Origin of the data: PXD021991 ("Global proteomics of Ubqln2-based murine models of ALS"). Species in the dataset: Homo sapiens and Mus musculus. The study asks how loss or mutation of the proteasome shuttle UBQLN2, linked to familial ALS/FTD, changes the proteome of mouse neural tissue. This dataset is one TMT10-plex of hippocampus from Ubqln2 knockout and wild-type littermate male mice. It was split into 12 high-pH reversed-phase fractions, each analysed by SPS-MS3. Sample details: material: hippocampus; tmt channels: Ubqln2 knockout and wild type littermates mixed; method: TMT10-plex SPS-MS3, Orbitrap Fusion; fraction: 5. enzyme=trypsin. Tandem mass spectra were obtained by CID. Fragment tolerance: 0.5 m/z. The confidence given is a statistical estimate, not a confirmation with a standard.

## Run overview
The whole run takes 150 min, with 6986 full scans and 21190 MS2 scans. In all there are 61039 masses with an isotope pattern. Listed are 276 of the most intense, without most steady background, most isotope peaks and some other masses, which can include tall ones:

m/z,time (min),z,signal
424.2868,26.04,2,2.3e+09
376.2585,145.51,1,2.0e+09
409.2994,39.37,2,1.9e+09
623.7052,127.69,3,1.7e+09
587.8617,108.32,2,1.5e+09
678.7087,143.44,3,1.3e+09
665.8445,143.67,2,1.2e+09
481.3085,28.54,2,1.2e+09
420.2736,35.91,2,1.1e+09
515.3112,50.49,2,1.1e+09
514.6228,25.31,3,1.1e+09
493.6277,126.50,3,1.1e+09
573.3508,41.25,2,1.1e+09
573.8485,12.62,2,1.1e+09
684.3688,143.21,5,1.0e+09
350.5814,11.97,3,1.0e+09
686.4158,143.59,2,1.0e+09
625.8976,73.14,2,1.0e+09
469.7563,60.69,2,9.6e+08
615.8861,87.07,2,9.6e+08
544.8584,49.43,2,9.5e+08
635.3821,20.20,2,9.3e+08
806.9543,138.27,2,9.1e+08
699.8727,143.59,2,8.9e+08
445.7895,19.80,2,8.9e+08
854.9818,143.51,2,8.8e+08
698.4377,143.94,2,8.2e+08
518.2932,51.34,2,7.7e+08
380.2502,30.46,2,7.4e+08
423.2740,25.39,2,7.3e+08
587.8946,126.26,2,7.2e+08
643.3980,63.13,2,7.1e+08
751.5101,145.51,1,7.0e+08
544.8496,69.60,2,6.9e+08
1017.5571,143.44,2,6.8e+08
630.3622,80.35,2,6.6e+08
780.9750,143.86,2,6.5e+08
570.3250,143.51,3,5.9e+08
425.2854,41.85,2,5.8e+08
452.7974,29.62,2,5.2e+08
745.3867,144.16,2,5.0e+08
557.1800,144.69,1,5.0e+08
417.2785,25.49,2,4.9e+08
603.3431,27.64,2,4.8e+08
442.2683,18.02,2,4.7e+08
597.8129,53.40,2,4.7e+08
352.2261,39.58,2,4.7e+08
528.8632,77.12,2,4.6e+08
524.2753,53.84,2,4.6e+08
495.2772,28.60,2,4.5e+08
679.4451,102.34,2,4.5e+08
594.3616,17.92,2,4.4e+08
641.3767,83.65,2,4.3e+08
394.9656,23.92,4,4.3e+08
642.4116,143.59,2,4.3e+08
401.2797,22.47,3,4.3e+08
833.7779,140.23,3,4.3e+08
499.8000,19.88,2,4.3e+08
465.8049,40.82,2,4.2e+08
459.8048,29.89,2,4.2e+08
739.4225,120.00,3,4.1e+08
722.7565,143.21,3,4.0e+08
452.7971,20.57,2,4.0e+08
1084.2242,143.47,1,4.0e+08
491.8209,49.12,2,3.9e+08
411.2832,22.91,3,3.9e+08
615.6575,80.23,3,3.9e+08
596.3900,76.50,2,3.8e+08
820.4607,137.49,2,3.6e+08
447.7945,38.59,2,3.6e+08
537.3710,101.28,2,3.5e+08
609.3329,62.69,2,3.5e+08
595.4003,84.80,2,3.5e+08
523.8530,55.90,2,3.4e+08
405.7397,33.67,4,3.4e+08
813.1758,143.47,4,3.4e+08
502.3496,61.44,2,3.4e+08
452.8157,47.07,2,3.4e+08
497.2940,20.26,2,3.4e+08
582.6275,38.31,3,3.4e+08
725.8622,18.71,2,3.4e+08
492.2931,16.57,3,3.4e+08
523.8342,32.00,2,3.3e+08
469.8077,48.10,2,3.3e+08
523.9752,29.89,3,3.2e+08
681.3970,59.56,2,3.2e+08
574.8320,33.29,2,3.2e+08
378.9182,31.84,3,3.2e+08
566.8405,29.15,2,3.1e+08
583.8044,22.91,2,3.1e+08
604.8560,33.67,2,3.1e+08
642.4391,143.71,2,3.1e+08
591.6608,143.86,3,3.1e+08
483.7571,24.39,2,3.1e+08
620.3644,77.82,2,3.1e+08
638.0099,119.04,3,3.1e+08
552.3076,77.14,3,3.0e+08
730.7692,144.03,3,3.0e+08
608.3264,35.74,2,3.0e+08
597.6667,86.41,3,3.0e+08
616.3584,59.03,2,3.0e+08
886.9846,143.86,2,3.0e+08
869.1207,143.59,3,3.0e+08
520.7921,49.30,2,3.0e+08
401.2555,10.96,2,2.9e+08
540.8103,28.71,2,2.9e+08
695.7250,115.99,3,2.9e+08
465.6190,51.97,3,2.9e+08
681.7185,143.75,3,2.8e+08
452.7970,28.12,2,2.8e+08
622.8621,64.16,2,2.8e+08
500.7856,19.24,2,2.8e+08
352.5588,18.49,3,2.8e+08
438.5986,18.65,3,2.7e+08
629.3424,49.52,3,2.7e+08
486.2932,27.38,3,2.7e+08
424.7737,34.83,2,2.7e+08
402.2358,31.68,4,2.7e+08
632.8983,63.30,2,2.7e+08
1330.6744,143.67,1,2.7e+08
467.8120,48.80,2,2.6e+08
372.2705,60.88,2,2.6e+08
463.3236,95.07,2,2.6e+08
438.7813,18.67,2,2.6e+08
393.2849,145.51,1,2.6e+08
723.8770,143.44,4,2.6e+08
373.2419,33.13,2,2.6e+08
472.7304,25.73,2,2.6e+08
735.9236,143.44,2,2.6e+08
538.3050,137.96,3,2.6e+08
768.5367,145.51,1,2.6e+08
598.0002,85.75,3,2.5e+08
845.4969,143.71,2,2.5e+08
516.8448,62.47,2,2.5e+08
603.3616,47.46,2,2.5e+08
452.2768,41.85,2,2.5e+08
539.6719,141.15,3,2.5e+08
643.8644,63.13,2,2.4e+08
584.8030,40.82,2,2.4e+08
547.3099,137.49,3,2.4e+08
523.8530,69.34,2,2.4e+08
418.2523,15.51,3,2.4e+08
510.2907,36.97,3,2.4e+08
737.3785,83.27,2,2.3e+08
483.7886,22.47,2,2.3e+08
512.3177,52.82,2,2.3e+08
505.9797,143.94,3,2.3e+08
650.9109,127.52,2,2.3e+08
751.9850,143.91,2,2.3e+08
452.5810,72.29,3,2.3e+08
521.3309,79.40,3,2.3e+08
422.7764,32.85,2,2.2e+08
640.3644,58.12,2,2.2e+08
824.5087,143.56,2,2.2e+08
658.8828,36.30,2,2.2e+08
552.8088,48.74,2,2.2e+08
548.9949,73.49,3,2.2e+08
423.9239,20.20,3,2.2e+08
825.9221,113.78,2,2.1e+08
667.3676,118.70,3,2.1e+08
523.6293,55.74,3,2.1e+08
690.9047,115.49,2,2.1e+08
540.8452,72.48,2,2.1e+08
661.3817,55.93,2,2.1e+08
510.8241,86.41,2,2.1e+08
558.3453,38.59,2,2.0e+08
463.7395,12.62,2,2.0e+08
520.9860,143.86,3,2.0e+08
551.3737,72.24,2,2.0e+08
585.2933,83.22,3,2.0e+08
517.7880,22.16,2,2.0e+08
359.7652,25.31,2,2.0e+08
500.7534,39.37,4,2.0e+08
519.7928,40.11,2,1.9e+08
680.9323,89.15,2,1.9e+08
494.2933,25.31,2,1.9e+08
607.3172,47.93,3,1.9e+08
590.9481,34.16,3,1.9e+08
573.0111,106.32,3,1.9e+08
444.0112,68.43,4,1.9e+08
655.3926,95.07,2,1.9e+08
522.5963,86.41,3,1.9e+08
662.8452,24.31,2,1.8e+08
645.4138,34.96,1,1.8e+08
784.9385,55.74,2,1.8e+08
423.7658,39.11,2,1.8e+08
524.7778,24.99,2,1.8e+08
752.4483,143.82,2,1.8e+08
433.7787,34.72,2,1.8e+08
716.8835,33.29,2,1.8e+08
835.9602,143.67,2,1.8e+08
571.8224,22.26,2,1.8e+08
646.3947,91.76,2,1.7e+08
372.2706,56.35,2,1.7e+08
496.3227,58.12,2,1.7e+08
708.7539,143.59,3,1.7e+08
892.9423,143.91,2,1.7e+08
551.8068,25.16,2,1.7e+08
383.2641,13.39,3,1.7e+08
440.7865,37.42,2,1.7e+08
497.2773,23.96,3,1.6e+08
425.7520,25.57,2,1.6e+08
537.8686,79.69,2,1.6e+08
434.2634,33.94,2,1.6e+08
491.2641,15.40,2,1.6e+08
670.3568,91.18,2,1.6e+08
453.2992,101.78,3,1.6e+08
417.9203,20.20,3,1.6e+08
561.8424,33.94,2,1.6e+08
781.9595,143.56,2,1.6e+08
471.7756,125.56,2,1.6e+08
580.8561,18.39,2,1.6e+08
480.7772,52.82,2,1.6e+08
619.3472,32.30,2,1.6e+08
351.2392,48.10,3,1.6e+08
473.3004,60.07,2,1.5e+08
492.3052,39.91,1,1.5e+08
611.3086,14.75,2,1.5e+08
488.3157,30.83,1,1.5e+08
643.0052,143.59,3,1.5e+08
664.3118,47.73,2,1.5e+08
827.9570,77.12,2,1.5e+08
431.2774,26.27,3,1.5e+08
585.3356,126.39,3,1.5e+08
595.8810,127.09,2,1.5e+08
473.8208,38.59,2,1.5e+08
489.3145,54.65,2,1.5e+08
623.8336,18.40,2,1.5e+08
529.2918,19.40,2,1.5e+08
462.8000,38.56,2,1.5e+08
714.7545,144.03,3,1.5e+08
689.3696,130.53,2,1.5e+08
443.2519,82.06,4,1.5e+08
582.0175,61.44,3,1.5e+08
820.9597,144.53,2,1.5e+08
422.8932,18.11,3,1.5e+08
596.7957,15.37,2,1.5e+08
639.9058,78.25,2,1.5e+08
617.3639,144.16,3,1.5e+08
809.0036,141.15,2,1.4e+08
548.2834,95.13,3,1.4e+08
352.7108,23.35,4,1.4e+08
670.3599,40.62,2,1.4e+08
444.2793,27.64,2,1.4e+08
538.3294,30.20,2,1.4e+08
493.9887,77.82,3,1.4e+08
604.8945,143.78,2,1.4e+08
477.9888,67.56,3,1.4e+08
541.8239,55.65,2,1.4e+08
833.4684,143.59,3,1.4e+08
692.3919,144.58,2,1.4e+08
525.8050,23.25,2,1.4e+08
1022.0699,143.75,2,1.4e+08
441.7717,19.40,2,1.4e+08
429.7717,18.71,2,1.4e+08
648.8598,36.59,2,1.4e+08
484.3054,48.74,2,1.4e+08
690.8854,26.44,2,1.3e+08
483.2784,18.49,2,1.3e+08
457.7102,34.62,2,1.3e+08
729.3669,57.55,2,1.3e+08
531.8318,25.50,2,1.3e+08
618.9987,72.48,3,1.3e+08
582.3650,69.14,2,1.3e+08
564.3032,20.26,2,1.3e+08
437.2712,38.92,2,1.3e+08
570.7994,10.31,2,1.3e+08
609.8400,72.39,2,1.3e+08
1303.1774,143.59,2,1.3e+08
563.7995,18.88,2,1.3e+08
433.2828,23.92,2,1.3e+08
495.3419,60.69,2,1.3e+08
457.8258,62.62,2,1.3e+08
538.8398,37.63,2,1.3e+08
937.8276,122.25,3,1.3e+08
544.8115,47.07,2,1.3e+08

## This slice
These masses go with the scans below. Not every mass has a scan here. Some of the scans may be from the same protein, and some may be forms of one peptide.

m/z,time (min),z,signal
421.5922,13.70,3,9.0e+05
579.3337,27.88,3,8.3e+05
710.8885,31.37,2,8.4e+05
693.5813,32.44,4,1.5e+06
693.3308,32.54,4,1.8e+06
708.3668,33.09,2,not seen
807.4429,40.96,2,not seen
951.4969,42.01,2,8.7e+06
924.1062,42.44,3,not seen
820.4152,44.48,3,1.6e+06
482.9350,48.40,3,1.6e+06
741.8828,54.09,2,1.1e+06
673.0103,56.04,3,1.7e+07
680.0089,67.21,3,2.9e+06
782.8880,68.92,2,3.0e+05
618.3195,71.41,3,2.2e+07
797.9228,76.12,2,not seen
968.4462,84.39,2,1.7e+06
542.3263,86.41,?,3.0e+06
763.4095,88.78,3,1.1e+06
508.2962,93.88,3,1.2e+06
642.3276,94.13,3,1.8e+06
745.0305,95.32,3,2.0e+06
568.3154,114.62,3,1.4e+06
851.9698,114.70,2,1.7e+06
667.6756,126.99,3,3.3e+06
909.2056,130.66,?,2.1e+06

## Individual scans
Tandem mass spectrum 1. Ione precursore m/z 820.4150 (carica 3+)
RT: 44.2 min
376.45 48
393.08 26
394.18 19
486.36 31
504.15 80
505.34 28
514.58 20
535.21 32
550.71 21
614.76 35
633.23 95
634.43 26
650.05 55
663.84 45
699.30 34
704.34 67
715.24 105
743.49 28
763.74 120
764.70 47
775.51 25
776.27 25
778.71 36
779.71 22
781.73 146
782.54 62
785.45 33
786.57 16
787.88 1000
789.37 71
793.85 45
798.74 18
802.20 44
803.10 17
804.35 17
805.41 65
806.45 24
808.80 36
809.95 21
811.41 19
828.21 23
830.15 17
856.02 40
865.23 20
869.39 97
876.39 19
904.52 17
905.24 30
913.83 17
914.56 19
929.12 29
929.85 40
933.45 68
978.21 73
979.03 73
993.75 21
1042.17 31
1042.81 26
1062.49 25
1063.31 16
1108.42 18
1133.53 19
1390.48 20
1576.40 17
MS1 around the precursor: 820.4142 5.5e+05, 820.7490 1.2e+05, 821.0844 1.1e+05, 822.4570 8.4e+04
Ranked matches:
1. [TMT6plex]-K[TMT6plex]ES[Phospho]GEGAEAEGATAEGAK[TMT6plex], 95%
Source protein: Myristoylated alanine-rich C-kinase substrate (Marcks, P26645)
Labelled peaks: 504.15 (y3+), 633.23 (y4+), 704.34 (y5+), 805.41 (y6+), 876.39 (y7+), 933.45 (y8+), 1062.49 (y9+), 1133.53 (y10+), 789.37 (y15++), 535.21 (b5++), 663.84 (b8++), 763.74 (b10++), 785.45 (b3-H3PO4+), 550.71 (b7-H3PO4++), 614.76 (b8-H3PO4++), 715.24 (b10-H3PO4++), 743.49 (b11-H3PO4++), 778.71 (b12-H3PO4++), 869.39 (b13-H2O++), 787.88 (p-H3PO4+++), 505.34 (y3+ isotope), 786.57 (b3-H3PO4+ isotope), 806.45 (y6+ isotope), 1063.31 (y9+ isotope)

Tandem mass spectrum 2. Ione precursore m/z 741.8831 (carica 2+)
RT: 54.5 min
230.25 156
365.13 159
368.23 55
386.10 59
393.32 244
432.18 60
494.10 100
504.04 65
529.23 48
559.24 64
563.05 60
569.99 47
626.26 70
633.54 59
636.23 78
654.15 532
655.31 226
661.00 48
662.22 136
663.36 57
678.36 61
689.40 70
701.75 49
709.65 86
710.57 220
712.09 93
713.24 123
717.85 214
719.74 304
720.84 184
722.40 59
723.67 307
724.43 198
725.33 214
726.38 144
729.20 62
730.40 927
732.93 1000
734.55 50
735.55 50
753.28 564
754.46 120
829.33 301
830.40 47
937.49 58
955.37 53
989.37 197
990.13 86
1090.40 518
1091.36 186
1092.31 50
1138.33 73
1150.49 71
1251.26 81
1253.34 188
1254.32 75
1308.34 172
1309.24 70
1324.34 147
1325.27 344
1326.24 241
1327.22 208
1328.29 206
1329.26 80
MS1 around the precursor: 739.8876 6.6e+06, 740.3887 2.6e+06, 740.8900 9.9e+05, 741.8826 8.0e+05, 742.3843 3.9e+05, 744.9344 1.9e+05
Ranked matches:
1. [TMT6plex]-YTC[Carbamidomethyl]VPSNSLGR, 99%
Source protein: Protein turtle homolog B (Igsf9b, E9PZ19)
Labelled peaks: 432.18 (y4+), 730.40 (y7+), 829.33 (y8+), 989.37 (y9+), 1090.40 (y10+), 393.32 (b1+), 494.10 (b2+), 654.15 (b3+), 753.28 (b4+), 937.49 (b6+), 1138.33 (b8+), 529.23 (y5-NH3+), 713.24 (y7-NH3+), 636.23 (b3-H2O+), 365.13 (a1+), 626.26 (a3+), 725.33 (a4+), 732.93 (p-H2O++), 655.31 (b3+ isotope), 754.46 (b4+ isotope), 830.40 (y8+ isotope), 1091.36 (y10+ isotope)

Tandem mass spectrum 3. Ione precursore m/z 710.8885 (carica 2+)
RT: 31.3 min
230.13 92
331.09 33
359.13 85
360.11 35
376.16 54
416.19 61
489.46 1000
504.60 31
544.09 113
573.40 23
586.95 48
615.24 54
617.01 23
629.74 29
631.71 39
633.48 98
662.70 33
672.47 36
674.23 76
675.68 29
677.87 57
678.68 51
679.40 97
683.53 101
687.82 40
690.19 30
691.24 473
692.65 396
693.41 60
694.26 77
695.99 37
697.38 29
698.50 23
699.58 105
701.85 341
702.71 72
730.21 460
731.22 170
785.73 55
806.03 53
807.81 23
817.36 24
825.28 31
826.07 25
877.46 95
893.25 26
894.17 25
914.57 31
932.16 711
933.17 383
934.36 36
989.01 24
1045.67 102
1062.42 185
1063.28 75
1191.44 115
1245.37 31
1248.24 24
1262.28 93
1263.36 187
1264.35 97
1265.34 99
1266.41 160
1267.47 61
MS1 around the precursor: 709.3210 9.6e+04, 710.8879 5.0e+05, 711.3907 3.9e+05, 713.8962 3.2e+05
Ranked matches:
1. [TMT6plex]-EGQADSDLK[TMT6plex], 99%
Source protein: Probable ATP-dependent RNA helicase DDX27 (Ddx27, Q921N6)
Labelled peaks: 376.16 (y1+), 489.46 (y2+), 691.24 (y4+), 877.46 (y6+), 1062.42 (y8+), 359.13 (b1+), 416.19 (b2+), 544.09 (b3+), 615.24 (b4+), 730.21 (b5+), 817.36 (b6+), 932.16 (b7+), 674.23 (y4-NH3+), 331.09 (a1+), 701.85 (p-H2O++), 731.22 (b5+ isotope), 933.17 (b7+ isotope), 1063.28 (y8+ isotope)

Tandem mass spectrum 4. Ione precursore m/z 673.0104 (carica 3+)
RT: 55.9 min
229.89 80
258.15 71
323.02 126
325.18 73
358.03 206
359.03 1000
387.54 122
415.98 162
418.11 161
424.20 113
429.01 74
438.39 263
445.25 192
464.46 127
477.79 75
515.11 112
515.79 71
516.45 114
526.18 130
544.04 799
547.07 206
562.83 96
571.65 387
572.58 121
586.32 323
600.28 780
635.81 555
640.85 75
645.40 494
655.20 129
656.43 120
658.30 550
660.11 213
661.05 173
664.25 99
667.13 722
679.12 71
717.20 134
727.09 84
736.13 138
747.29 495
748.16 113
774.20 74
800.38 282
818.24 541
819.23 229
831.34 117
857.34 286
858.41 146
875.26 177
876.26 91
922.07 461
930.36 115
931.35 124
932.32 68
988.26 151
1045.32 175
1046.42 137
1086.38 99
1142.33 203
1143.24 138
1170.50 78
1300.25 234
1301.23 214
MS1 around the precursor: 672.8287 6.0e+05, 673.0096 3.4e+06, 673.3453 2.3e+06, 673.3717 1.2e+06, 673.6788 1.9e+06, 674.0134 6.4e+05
Ranked matches:
1. [TMT6plex]-RESDGTPGGLASLENER, 99%
Source protein: Sorbin and SH3 domain-containing protein 1 (Sorbs1, Q62417)
Labelled peaks: 418.11 (y3+), 547.07 (y4+), 660.11 (y5+), 747.29 (y6+), 818.24 (y7+), 931.35 (y8+), 988.26 (y9+), 1045.32 (y10+), 1142.33 (y11+), 571.65 (y11++), 258.15 (b2++), 717.20 (b4+), 359.03 (b4++), 774.20 (b5+), 387.54 (b5++), 875.26 (b6+), 1086.38 (b9+), 544.04 (b9++), 600.28 (b10++), 635.81 (b11++), 679.12 (b12++), 736.13 (b13++), 800.38 (b14++), 922.07 (b16++), 429.01 (b6-H2O++), 358.03 (a1+), 515.11 (b2+ or b8++), 857.34 (b15++ or b6-H2O+), 667.13 (p-H2O+++), 748.16 (y6+ isotope), 819.23 (y7+ isotope), 876.26 (b6+ isotope), 932.32 (y8+ isotope), 1046.42 (y10+ isotope), 1143.24 (y11+ isotope)

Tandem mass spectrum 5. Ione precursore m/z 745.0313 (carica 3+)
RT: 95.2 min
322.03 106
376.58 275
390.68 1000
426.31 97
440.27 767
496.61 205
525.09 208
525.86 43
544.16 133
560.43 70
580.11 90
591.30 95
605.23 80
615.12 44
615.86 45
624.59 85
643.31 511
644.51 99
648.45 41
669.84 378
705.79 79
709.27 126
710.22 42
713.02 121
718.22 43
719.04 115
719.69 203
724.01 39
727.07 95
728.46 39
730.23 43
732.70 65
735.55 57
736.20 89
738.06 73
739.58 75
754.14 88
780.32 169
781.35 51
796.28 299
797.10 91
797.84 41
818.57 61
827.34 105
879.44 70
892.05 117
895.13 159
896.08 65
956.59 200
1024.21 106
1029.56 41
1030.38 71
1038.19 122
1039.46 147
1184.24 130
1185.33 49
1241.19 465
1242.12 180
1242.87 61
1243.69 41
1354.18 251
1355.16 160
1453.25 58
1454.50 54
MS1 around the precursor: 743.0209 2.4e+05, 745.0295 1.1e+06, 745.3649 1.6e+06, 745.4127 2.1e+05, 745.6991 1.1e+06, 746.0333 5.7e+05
Ranked matches:
1. [TMT6plex]-GEQVHVLGC[Carbamidomethyl]EVSEEEFR, 99%
Source protein: Elongator complex protein 5 (Elp5, Q99L85)
Labelled peaks: 322.03 (y2+), 580.11 (y4+), 709.27 (y5+), 796.28 (y6+), 895.13 (y7+), 1024.21 (y8+), 1184.24 (y9+), 1241.19 (y10+), 1354.18 (y11+), 727.07 (y12++), 544.16 (b3+), 643.31 (b4+), 780.32 (b5+), 390.68 (b5++), 879.44 (b6+), 440.27 (b6++), 496.61 (b7++), 525.09 (b8++), 605.23 (b9++), 669.84 (b10++), 719.69 (b11++), 827.34 (b13++), 892.05 (b14++), 956.59 (b15++), 718.22 (y12-H2O++), 644.51 (b4+ isotope), 781.35 (b5+ isotope), 797.10 (y6+ isotope), 896.08 (y7+ isotope), 1185.33 (y9+ isotope), 1242.12 (y10+ isotope), 1355.16 (y11+ isotope)

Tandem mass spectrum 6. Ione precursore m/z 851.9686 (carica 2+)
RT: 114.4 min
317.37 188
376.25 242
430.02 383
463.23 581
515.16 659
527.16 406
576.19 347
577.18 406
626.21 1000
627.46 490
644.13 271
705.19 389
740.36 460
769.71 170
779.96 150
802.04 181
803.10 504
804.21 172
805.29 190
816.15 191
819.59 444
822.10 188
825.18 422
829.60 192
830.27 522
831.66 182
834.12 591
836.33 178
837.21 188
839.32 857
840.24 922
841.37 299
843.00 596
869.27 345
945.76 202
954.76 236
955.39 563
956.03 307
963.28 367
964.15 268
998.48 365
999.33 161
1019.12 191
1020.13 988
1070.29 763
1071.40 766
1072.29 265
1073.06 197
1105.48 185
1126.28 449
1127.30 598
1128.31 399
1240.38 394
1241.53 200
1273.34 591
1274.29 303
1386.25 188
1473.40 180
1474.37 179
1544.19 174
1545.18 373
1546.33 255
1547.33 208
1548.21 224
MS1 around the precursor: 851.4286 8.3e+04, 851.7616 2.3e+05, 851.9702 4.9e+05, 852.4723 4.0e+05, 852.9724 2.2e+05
Ranked matches:
1. [TMT6plex]-SIFYEEEISK[TMT6plex], 85%
2. [TMT6plex]-SIFYEEELSK[TMT6plex], 15%
These differ only by I and L, which have the same mass.
Source protein: Serine/threonine-protein kinase MRCK alpha (Cdc42bpa, Q3UU96)
Labelled peaks, assuming the first: 376.25 (y1+), 463.23 (y2+), 576.19 (y3+), 705.19 (y4+), 834.12 (y5+), 963.28 (y6+), 1126.28 (y7+), 1273.34 (y8+), 430.02 (b2+), 577.18 (b3+), 740.36 (b4+), 869.27 (b5+), 998.48 (b6+), 1127.30 (b7+), 1240.38 (b8+), 816.15 (y5-H2O+), 843.00 (p-H2O++), 964.15 (y6+ isotope), 999.33 (b6+ isotope), 1128.31 (b7+ isotope), 1241.53 (b8+ isotope), 1274.29 (y8+ isotope)

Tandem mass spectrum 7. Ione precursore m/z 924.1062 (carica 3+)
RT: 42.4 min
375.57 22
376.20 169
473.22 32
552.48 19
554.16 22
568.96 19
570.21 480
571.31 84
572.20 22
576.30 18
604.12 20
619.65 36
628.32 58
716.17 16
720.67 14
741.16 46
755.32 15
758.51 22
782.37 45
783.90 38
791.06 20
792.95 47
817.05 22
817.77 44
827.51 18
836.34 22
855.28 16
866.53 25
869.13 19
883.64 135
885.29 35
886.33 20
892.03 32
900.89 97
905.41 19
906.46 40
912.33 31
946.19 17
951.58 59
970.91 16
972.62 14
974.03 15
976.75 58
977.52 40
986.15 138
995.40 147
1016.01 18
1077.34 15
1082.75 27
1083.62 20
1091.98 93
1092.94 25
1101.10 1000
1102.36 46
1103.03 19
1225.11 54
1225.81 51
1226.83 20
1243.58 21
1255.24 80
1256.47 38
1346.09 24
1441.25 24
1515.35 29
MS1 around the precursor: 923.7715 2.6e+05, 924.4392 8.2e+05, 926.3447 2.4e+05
Ranked matches:
1. [TMT6plex]-TGSEHNGPMDGQSGSETSPDPPK[TMT6plex], 99%
Source protein: Heat shock 70 kDa protein 4L (Hspa4l, P48722)
Labelled peaks: 376.20 (y1+), 473.22 (y2+), 570.21 (y3+), 782.37 (y5+), 1243.58 (y10+), 758.51 (y13++), 604.12 (b4+), 741.16 (b5+), 855.28 (b6+), 912.33 (b7+), 1255.24 (b10+), 628.32 (b10++), 792.95 (b14++), 836.34 (b15++), 900.89 (b16++), 951.58 (b17++), 995.40 (b18++), 1101.10 (b20++), 1091.98 (b20-H2O++), 986.15 (b18-H2O++ or b18-NH3++), 571.31 (y3+ isotope)

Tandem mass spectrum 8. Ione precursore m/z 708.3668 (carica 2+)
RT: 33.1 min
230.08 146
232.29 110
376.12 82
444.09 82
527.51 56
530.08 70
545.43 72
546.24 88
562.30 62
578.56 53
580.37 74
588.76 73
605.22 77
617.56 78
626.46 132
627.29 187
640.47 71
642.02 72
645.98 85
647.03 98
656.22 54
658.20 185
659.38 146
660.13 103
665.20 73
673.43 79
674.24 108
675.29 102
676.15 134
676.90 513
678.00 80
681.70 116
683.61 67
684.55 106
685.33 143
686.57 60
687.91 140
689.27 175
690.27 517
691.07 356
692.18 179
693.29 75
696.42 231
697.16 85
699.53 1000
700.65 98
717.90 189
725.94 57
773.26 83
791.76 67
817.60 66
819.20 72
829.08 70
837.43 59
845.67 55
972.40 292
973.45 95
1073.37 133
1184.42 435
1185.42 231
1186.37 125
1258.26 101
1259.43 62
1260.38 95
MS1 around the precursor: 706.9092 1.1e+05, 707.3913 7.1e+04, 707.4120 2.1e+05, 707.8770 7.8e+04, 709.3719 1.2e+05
Ranked matches:
1. [TMT6plex]-IMNNAAQPDGR, 90%
Source protein: Protein CLEC16A (Clec16a, Q80U30)
Labelled peaks: 232.29 (y2+), 444.09 (y4+), 1073.37 (y10+), 773.26 (b5+), 972.40 (b7+), 1184.42 (b9+), 697.16 (y7-NH3+), 685.33 (b4-NH3+), 674.24 (a4+), 699.53 (p-H2O++), 973.45 (b7+ isotope), 1185.42 (b9+ isotope)

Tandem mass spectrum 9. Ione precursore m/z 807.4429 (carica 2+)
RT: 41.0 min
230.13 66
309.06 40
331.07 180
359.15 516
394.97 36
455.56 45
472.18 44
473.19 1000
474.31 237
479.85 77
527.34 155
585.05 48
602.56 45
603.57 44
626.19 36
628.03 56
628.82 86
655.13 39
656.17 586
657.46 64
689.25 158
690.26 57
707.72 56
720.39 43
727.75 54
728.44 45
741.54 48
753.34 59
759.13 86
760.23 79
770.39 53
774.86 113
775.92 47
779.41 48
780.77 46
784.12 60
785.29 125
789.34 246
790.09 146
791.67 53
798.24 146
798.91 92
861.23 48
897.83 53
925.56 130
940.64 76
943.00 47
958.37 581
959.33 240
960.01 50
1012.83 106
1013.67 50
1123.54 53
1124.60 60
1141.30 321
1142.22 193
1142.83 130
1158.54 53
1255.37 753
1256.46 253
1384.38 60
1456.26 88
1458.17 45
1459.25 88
Ranked matches:
1. [TMT6plex]-EPAEPTASEPK[TMT6plex], 99%
Source protein: PDZ and LIM domain protein 4 (Pdlim4, P70271)
Labelled peaks: 473.19 (y2+), 689.25 (y4+), 861.23 (y6+), 958.37 (y7+), 479.85 (y7++), 1158.54 (y9+), 1255.37 (y10+), 628.82 (y10++), 359.15 (b1+), 527.34 (b3+), 656.17 (b4+), 753.34 (b5+), 925.56 (b7+), 1141.30 (b9+), 1123.54 (b9-H2O+), 331.07 (a1+), 798.24 (p-H2O++), 474.31 (y2+ isotope), 690.26 (y4+ isotope), 959.33 (y7+ isotope), 1142.22 (b9+ isotope), 1256.46 (y10+ isotope)

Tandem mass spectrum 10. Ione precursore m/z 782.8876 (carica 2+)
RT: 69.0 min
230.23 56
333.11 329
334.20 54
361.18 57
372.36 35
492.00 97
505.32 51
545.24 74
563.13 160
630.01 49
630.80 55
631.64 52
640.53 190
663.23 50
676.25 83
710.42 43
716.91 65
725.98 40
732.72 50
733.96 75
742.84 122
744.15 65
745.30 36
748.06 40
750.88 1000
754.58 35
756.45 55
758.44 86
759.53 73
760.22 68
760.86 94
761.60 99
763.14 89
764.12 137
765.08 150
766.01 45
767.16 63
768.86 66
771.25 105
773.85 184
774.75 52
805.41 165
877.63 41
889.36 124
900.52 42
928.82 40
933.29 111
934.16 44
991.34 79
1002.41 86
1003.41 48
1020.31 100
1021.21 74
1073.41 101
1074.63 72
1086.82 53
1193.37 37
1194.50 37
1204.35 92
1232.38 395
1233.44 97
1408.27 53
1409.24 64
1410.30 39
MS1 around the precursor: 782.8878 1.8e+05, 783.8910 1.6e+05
Ranked matches:
1. [TMT6plex]-MMALEQSPDGTR, 99%
Source protein: Protein dispatched homolog 2 (Disp2, Q8CIP5)
Labelled peaks: 760.22 (y7+), 889.36 (y8+), 1073.41 (y10+), 1204.35 (y11+), 361.18 (b1+), 492.00 (b2+), 563.13 (b3+), 676.25 (b4+), 805.41 (b5+), 933.29 (b6+), 1020.31 (b7+), 1232.38 (b9+), 333.11 (y3+ or a1+), 1002.41 (y9+ or b7-H2O+), 773.85 (p-H2O++), 934.16 (b6+ isotope), 1021.21 (b7+ isotope), 1233.44 (b9+ isotope)

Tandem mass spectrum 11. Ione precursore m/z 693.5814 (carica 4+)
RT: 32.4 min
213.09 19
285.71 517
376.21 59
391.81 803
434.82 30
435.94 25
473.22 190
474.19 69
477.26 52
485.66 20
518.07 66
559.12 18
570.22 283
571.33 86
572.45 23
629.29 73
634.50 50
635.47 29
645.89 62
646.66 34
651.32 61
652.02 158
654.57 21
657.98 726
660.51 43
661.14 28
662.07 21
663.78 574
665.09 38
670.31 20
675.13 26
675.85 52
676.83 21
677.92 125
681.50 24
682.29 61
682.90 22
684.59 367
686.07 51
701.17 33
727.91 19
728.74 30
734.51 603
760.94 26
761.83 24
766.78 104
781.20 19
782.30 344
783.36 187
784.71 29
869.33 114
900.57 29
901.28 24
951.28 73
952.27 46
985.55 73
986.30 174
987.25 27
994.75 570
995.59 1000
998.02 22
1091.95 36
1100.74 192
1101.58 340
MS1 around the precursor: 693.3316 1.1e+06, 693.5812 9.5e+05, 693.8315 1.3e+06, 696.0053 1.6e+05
Ranked matches:
1. [TMT6plex]-TGSEHNGPMDGQSGSETSPDPPK[TMT6plex] selected as M+1, 80%
2. anything else, 20%
Source protein: Heat shock 70 kDa protein 4L (Hspa4l, P48722), if the peptide is right
Labelled peaks: 376.21 (y1+), 473.22 (y2+), 570.22 (y3+), 285.71 (y3++), 782.30 (y5+), 391.81 (y5++), 869.33 (y6+), 951.28 (b17++), 994.75 (b18++), 1100.74 (b20++), 986.30 (b18-NH3++ or b18-H2O++), 474.19 (y2+ isotope), 571.33 (y3+ isotope), 783.36 (y5+ isotope)

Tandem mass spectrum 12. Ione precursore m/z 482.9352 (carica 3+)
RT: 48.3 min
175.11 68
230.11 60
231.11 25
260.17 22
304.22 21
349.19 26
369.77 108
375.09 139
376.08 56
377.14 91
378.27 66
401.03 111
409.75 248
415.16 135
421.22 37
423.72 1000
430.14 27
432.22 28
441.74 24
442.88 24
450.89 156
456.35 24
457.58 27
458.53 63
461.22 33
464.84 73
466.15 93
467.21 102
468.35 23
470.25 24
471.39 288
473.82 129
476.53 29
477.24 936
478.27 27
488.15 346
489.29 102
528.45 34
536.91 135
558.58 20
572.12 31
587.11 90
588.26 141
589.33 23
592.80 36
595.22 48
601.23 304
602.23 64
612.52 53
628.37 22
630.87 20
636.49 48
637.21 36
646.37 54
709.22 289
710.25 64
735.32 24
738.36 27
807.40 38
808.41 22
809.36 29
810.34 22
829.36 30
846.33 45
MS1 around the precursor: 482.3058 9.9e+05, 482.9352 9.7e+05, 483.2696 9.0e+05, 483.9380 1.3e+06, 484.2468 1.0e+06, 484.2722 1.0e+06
Ranked matches:
1. [TMT6plex]-TTYNHLLAER, 99%
Source protein: Protein CLEC16A (Clec16a, Q80U30)
Labelled peaks: 175.11 (y1+), 375.09 (y3+), 488.15 (y4+), 601.23 (y5+), 738.36 (y6+), 369.77 (y6++), 432.22 (b2+), 595.22 (b3+), 709.22 (b4+), 846.33 (b5+), 423.72 (b5++), 536.91 (b7++), 471.39 (b6-H2O++), 489.29 (y4+ isotope), 602.23 (y5+ isotope), 710.25 (b4+ isotope)

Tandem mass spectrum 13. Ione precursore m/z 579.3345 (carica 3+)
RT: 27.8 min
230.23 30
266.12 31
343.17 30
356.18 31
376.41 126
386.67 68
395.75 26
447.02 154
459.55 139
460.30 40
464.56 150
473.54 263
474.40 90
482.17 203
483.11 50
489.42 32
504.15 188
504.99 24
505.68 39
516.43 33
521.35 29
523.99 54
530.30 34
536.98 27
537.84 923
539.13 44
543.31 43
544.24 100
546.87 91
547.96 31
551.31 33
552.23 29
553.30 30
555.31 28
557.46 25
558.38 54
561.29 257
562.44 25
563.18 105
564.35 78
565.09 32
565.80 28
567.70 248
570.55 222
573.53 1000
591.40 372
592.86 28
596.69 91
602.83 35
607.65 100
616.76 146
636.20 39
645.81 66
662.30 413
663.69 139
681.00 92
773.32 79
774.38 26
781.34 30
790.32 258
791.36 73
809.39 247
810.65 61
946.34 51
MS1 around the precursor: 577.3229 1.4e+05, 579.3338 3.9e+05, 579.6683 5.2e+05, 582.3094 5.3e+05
Ranked matches:
1. [TMT6plex]-GVSAPPAHQASGAK[TMT6plex], 99%
Source protein: Sorting nexin (Snx18, Q8C788)
Labelled peaks: 376.41 (y1+), 447.02 (y2+), 504.15 (y3+), 591.40 (y4+), 662.30 (y5+), 790.32 (y6+), 596.69 (y10++), 544.24 (b4+), 809.39 (b7+), 946.34 (b8+), 473.54 (b8++), 537.84 (b9++), 616.76 (b11++), 681.00 (b13++), 607.65 (b11-H2O++), 464.56 (y7++ or b8-H2O++), 504.99 (y3+ isotope)

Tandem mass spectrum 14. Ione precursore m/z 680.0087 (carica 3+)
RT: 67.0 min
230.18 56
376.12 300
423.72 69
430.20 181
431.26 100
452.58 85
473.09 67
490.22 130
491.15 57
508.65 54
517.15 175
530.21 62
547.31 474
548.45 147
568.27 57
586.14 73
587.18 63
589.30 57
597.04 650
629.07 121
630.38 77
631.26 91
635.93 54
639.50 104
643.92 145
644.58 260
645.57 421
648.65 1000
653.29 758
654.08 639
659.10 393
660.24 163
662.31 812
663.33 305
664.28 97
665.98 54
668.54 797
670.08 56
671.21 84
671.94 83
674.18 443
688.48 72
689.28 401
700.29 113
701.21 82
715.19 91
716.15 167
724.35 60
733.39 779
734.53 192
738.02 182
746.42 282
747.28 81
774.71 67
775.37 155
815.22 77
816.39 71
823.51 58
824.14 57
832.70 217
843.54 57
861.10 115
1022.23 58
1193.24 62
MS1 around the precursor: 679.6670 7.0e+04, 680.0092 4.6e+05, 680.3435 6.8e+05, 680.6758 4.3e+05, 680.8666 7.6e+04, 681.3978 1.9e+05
Ranked matches:
1. [TMT6plex]-SISC[Carbamidomethyl]PSC[Carbamidomethyl]NGLADGNK[TMT6plex], 99%
Source protein: Teneurin-4 (Tenm4, Q3UHK6)
Labelled peaks: 376.12 (y1+), 490.22 (y2+), 547.31 (y3+), 662.31 (y4+), 733.39 (y5+), 423.72 (y6++), 452.58 (y7++), 589.30 (y9++), 430.20 (b2+), 517.15 (b3+), 568.27 (b8++), 597.04 (b9++), 653.29 (b10++), 689.28 (b11++), 746.42 (b12++), 774.71 (b13++), 530.21 (y3-NH3+), 674.18 (p-H2O+++), 491.15 (y2+ isotope), 548.45 (y3+ isotope), 663.33 (y4+ isotope), 734.53 (y5+ isotope)

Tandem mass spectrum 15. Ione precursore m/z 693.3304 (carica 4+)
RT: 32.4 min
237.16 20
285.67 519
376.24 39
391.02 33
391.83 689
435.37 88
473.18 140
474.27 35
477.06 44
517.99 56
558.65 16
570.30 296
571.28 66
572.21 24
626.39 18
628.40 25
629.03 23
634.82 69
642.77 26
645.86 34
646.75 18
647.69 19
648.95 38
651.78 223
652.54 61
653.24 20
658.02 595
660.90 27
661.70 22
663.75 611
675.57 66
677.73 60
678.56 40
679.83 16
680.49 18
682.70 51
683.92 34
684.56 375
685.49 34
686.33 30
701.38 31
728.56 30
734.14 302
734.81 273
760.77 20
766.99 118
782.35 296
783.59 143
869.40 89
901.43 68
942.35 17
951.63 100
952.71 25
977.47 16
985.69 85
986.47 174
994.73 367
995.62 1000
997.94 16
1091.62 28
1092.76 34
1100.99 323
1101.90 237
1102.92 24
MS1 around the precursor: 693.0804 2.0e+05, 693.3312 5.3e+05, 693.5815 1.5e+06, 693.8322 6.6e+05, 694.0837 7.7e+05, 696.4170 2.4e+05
The same neutral mass as scan 7, in a different charge state, but 10 min earlier. Shared peaks include that scan's b10++, b17++, b20++, y1+, y2+, y3+ and y5+.
Ranked matches:
1. [TMT6plex]-TGSEHNGPMDGQSGSETSPDPPK[TMT6plex], 90%
Source protein: Heat shock 70 kDa protein 4L (Hspa4l, P48722)
Labelled peaks: 376.24 (y1+), 473.18 (y2+), 237.16 (y2++), 570.30 (y3+), 285.67 (y3++), 782.35 (y5+), 391.83 (y5++), 869.40 (y6+), 435.37 (y6++), 628.40 (b10++), 951.63 (b17++), 994.73 (b18++), 1100.99 (b20++), 474.27 (y2+ isotope), 571.28 (y3+ isotope)

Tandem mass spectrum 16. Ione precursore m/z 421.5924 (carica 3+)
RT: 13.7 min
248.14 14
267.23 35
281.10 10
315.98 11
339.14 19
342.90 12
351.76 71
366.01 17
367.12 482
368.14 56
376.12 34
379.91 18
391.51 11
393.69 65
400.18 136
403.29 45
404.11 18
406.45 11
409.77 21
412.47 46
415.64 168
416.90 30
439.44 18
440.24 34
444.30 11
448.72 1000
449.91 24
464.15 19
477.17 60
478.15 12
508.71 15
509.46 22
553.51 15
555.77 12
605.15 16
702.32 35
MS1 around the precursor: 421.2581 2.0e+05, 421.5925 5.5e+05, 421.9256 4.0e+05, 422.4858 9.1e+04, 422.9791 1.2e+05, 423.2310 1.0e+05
Ranked matches:
1. [TMT6plex]-HPPPQTK[TMT6plex], 99%
Source protein: DIS3-like exonuclease 2 (Dis3l2, Q8CI75)
Labelled peaks: 376.12 (y1+), 477.17 (y2+), 702.32 (y4+), 351.76 (y4++), 400.18 (y5++), 448.72 (y6++), 367.12 (b1+), 393.69 (b5++), 415.64 (p-H2O+++), 368.14 (b1+ isotope), 478.15 (y2+ isotope)

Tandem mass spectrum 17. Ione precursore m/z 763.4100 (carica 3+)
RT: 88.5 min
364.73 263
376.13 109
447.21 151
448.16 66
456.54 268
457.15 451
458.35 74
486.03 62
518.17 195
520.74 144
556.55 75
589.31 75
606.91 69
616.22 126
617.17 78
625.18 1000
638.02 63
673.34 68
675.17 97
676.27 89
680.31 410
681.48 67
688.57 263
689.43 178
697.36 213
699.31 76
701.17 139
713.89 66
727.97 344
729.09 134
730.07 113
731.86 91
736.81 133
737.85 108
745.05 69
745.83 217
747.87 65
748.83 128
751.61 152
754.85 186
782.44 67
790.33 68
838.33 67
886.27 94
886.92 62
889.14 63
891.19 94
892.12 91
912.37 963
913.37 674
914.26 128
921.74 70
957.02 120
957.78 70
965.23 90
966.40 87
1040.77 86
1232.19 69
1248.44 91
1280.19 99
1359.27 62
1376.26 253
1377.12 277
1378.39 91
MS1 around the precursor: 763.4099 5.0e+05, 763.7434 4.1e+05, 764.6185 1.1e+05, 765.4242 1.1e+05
Ranked matches:
1. [TMT6plex]-LSSSADTN[Deamidated]GNAQPSPLAAK[TMT6plex], 85%
2. [TMT6plex]-LSSSADTNGN[Deamidated]AQPSPLAAK[TMT6plex], 10%
The site of the modification is ambiguous.
Source protein: Sorbin and SH3 domain-containing protein 1 (Sorbs1, Q62417)
Labelled peaks, assuming the first: 376.13 (y1+), 447.21 (y2+), 518.17 (y3+), 364.73 (y5++), 912.37 (y7+), 457.15 (y7++), 520.74 (y8++), 699.31 (y12++), 675.17 (b5+), 790.33 (b6+), 891.19 (b7+), 589.31 (b10++), 1248.44 (b11+), 625.18 (b11++), 688.57 (b12++), 957.02 (b18++), 680.31 (b12-H2O++ or b12-NH3++), 886.27 (y16++ or b16++), 913.37 (y7+ isotope)

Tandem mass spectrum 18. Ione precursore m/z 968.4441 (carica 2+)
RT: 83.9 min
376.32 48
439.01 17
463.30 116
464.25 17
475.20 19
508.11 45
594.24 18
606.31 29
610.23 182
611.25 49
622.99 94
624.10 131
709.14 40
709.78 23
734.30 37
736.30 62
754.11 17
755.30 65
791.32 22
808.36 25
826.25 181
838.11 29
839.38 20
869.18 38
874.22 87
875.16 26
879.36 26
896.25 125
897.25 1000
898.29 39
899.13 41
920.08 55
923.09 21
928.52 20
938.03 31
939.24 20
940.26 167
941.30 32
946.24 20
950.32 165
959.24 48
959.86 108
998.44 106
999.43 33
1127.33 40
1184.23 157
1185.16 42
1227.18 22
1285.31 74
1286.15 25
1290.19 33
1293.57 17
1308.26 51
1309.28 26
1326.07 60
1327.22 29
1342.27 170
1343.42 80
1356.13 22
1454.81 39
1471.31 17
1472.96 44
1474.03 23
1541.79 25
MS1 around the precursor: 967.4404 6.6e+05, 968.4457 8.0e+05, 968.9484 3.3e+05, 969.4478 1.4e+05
Ranked matches:
1. TSFEEGTGEC[Carbamidomethyl]EVFSK[TMT6plex], 99%
Source protein: Heat shock 70 kDa protein 4L (Hspa4l, P48722)
Labelled peaks: 463.30 (y2+), 610.23 (y3+), 709.14 (y4+), 838.11 (y5+), 998.44 (y6+), 1127.33 (y7+), 1184.23 (y8+), 1285.31 (y9+), 1342.27 (y10+), 736.30 (y11++), 874.22 (y13++), 938.03 (b9+), 1227.18 (b11+), 920.08 (b9-H2O+), 1308.26 (b12-H2O+), 622.99 (a6+), 959.24 (p-H2O++), 464.25 (y2+ isotope), 611.25 (y3+ isotope), 999.43 (y6+ isotope), 1185.16 (y8+ isotope), 1286.15 (y9+ isotope), 1309.28 (b12-H2O+ isotope), 1343.42 (y10+ isotope)

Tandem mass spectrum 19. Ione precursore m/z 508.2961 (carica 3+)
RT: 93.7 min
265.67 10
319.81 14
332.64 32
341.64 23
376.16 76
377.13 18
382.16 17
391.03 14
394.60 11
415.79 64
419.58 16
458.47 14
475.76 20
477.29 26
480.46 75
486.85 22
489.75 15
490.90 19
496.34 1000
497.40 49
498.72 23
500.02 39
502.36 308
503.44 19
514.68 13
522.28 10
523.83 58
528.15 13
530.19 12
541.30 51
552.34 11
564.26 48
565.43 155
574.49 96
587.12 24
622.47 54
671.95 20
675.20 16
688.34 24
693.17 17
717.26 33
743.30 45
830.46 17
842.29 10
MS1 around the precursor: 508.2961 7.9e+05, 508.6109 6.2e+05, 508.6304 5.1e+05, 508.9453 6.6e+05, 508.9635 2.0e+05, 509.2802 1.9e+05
Ranked matches:
1. [TMT6plex]-SAESLLESTK[TMT6plex], 99%
Source protein: Sorbin and SH3 domain-containing protein 1 (Sorbs1, Q62417)
Labelled peaks: 376.16 (y1+), 477.29 (y2+), 564.26 (y3+), 717.26 (b5+), 415.79 (b6++), 480.46 (b7++), 523.83 (b8++), 574.49 (b9++), 565.43 (b9-H2O++), 502.36 (p-H2O+++), 377.13 (y1+ isotope)

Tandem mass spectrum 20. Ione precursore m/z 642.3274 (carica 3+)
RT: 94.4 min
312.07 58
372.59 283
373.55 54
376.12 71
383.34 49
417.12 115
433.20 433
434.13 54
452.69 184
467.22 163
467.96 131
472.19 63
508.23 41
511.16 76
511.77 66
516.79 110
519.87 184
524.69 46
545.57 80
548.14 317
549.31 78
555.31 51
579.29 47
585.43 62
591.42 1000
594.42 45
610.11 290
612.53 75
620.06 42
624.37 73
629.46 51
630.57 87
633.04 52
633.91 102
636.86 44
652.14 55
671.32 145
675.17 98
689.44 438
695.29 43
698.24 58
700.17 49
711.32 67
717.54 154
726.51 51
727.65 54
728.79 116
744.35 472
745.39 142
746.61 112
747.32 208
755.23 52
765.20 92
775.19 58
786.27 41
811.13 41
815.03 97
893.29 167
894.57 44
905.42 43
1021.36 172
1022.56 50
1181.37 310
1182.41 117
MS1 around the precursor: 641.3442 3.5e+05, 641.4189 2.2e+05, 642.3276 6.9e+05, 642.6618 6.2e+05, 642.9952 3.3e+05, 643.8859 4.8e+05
Ranked matches:
1. [TMT6plex]-DC[Carbamidomethyl]FLQQC[Carbamidomethyl]PVDGK[TMT6plex], 99%
Source protein: Adhesion G protein-coupled receptor B1 (Adgrb1, Q3UHD1)
Labelled peaks: 376.12 (y1+), 433.20 (y2+), 548.14 (y3+), 744.35 (y5+), 372.59 (y5++), 452.69 (y6++), 516.79 (y7++), 652.14 (b3+), 765.20 (b4+), 893.29 (b5+), 1021.36 (b6+), 511.16 (b6++), 1181.37 (b7+), 591.42 (b7++), 689.44 (b9++), 775.19 (b11++), 630.57 (b8-H2O++), 747.32 (b4-H2O+ or b10++), 434.13 (y2+ isotope), 549.31 (y3+ isotope), 745.39 (y5+ isotope), 1182.41 (b7+ isotope)

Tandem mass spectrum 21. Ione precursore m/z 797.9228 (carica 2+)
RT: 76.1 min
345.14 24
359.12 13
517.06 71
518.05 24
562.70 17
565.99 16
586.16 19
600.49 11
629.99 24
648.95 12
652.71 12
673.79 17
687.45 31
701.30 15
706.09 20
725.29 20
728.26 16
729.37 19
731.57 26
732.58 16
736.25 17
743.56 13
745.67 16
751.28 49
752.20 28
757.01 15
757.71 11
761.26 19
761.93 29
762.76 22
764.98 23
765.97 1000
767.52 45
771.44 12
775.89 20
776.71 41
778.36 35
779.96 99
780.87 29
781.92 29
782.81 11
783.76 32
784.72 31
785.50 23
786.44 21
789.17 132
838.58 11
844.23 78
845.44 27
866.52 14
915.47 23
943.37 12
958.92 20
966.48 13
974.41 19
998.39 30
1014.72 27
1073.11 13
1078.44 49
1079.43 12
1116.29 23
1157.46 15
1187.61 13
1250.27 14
Ranked matches:
1. [TMT6plex]-DGDIVDVM[Oxidation]EK[TMT6plex], 90%
Source protein: Sorbin and SH3 domain-containing protein 1 (Sorbs1, Q62417)
Labelled peaks: 751.28 (y4+), 1078.44 (y7+), 345.14 (b1+), 517.06 (b3+), 844.23 (b6+), 518.05 (b3+ isotope), 752.20 (y4+ isotope), 1079.43 (y7+ isotope)

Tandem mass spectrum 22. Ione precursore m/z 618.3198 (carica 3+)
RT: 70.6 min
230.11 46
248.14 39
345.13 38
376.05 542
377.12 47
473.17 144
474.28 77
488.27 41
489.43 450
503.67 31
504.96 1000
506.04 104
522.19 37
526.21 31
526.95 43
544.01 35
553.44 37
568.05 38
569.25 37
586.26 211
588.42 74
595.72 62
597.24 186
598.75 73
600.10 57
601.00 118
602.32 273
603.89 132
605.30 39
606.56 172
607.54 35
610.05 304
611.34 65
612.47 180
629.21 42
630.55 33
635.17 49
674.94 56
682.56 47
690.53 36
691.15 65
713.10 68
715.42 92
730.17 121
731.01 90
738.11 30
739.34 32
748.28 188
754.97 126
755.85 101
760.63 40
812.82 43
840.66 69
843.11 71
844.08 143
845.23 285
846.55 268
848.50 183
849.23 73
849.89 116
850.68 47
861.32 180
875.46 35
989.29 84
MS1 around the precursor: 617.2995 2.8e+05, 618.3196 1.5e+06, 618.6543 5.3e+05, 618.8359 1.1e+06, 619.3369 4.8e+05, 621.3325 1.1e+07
Ranked matches:
1. [TMT6plex]-DC[Carbamidomethyl]PQDFMTRPK[TMT6plex], 99%
Source protein: DIS3-like exonuclease 2 (Dis3l2, Q8CI75)
Labelled peaks: 376.05 (y1+), 473.17 (y2+), 629.21 (y3+), 861.32 (y5+), 674.94 (y9++), 754.97 (y10++), 345.13 (b1+), 730.17 (b4+), 845.23 (b5+), 739.34 (b10++), 713.10 (b4-NH3+), 603.89 (b8-H2O++), 504.96 (y6++ or b2+), 377.12 (y1+ isotope)

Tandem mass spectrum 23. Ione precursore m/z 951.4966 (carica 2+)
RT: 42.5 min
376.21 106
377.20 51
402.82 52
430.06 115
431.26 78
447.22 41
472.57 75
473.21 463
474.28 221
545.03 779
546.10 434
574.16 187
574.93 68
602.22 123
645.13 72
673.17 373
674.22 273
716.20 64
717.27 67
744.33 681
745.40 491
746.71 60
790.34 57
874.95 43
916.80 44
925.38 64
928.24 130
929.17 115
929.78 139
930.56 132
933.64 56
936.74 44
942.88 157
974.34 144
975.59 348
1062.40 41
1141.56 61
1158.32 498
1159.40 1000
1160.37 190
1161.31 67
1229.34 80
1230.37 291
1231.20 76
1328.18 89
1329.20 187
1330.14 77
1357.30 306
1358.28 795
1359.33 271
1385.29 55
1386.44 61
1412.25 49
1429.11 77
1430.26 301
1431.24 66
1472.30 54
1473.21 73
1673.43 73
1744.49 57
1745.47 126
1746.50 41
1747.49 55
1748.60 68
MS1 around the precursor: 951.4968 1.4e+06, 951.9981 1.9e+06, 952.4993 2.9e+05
Ranked matches:
1. [TMT6plex]-AEDGAAPSPSSETPK[TMT6plex], 99%
Source protein: Myristoylated alanine-rich C-kinase substrate (Marcks, P26645)
Labelled peaks: 376.21 (y1+), 473.21 (y2+), 574.16 (y3+), 790.34 (y5+), 974.34 (y7+), 1158.32 (y9+), 1229.34 (y10+), 1357.30 (y12+), 430.06 (b2+), 545.03 (b3+), 602.22 (b4+), 673.17 (b5+), 744.33 (b6+), 928.24 (b8+), 1328.18 (b12+), 645.13 (a5+), 716.20 (a6+)

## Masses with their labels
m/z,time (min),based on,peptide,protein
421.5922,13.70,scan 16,[TMT6plex]-HPPPQTK[TMT6plex],Dis3l2
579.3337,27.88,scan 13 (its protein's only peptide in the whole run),[TMT6plex]-GVSAPPAHQASGAK[TMT6plex],Snx18 (rests on one peptide)
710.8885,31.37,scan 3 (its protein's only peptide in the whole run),[TMT6plex]-EGQADSDLK[TMT6plex],Ddx27 (rests on one peptide)
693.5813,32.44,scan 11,[TMT6plex]-TGSEHNGPMDGQSGSETSPDPPK[TMT6plex] selected as M+1 (uncertain),"Hspa4l, if the peptide is right"
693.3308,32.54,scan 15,[TMT6plex]-TGSEHNGPMDGQSGSETSPDPPK[TMT6plex],Hspa4l
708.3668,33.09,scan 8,[TMT6plex]-IMNNAAQPDGR,Clec16a
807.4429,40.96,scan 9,[TMT6plex]-EPAEPTASEPK[TMT6plex],Pdlim4
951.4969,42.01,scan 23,[TMT6plex]-AEDGAAPSPSSETPK[TMT6plex],Marcks
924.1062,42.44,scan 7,[TMT6plex]-TGSEHNGPMDGQSGSETSPDPPK[TMT6plex],Hspa4l
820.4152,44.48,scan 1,[TMT6plex]-K[TMT6plex]ES[Phospho]GEGAEAEGATAEGAK[TMT6plex],Marcks
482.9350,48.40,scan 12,[TMT6plex]-TTYNHLLAER,Clec16a
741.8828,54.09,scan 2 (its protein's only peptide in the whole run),[TMT6plex]-YTC[Carbamidomethyl]VPSNSLGR,Igsf9b (rests on one peptide)
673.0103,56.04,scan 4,[TMT6plex]-RESDGTPGGLASLENER,Sorbs1
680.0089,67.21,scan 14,[TMT6plex]-SISC[Carbamidomethyl]PSC[Carbamidomethyl]NGLADGNK[TMT6plex],Tenm4
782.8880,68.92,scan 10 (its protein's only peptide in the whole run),[TMT6plex]-MMALEQSPDGTR,Disp2 (rests on one peptide)
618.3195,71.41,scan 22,[TMT6plex]-DC[Carbamidomethyl]PQDFMTRPK[TMT6plex],Dis3l2
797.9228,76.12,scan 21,[TMT6plex]-DGDIVDVM[Oxidation]EK[TMT6plex],Sorbs1
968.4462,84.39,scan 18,TSFEEGTGEC[Carbamidomethyl]EVFSK[TMT6plex],Hspa4l
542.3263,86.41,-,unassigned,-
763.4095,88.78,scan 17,[TMT6plex]-LSSSADTN[Deamidated]GNAQPSPLAAK[TMT6plex] (site uncertain),Sorbs1
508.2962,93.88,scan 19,[TMT6plex]-SAESLLESTK[TMT6plex],Sorbs1
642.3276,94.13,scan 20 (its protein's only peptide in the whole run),[TMT6plex]-DC[Carbamidomethyl]FLQQC[Carbamidomethyl]PVDGK[TMT6plex],Adgrb1 (rests on one peptide)
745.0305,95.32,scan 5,[TMT6plex]-GEQVHVLGC[Carbamidomethyl]EVSEEEFR,Elp5
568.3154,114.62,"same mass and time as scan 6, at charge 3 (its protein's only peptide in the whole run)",[TMT6plex]-SIFYEEEISK[TMT6plex],Cdc42bpa (rests on one peptide)
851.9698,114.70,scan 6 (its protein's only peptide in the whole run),[TMT6plex]-SIFYEEEISK[TMT6plex],Cdc42bpa (rests on one peptide)
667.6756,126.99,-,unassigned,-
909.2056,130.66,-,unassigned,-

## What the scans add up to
- Scans 1 and 23: 2 peptides of Myristoylated alanine-rich C-kinase substrate (Marcks, P26645). These scans cover residues 131-145 and 169-186 of its 309 residues.
- Scans 4, 17, 19 and 21: 4 peptides of Sorbin and SH3 domain-containing protein 1 (Sorbs1, Q62417). These scans cover residues 83-101, 430-446, 722-731 and 1252-1261 of its 1290 residues.
- Scans 7, 15 and 18: 2 peptides of Heat shock 70 kDa protein 4L (Hspa4l, P48722). These scans cover residues 408-422 and 802-824 of its 838 residues. Scan 11 may belong here too.
- Scans 8 and 12: 2 peptides of Protein CLEC16A (Clec16a, Q80U30). These scans cover residues 517-526 and 530-540 of its 1036 residues.
- Scans 16 and 22: 2 peptides of DIS3-like exonuclease 2 (Dis3l2, Q8CI75). These scans cover residues 282-292 and 608-614 of its 870 residues.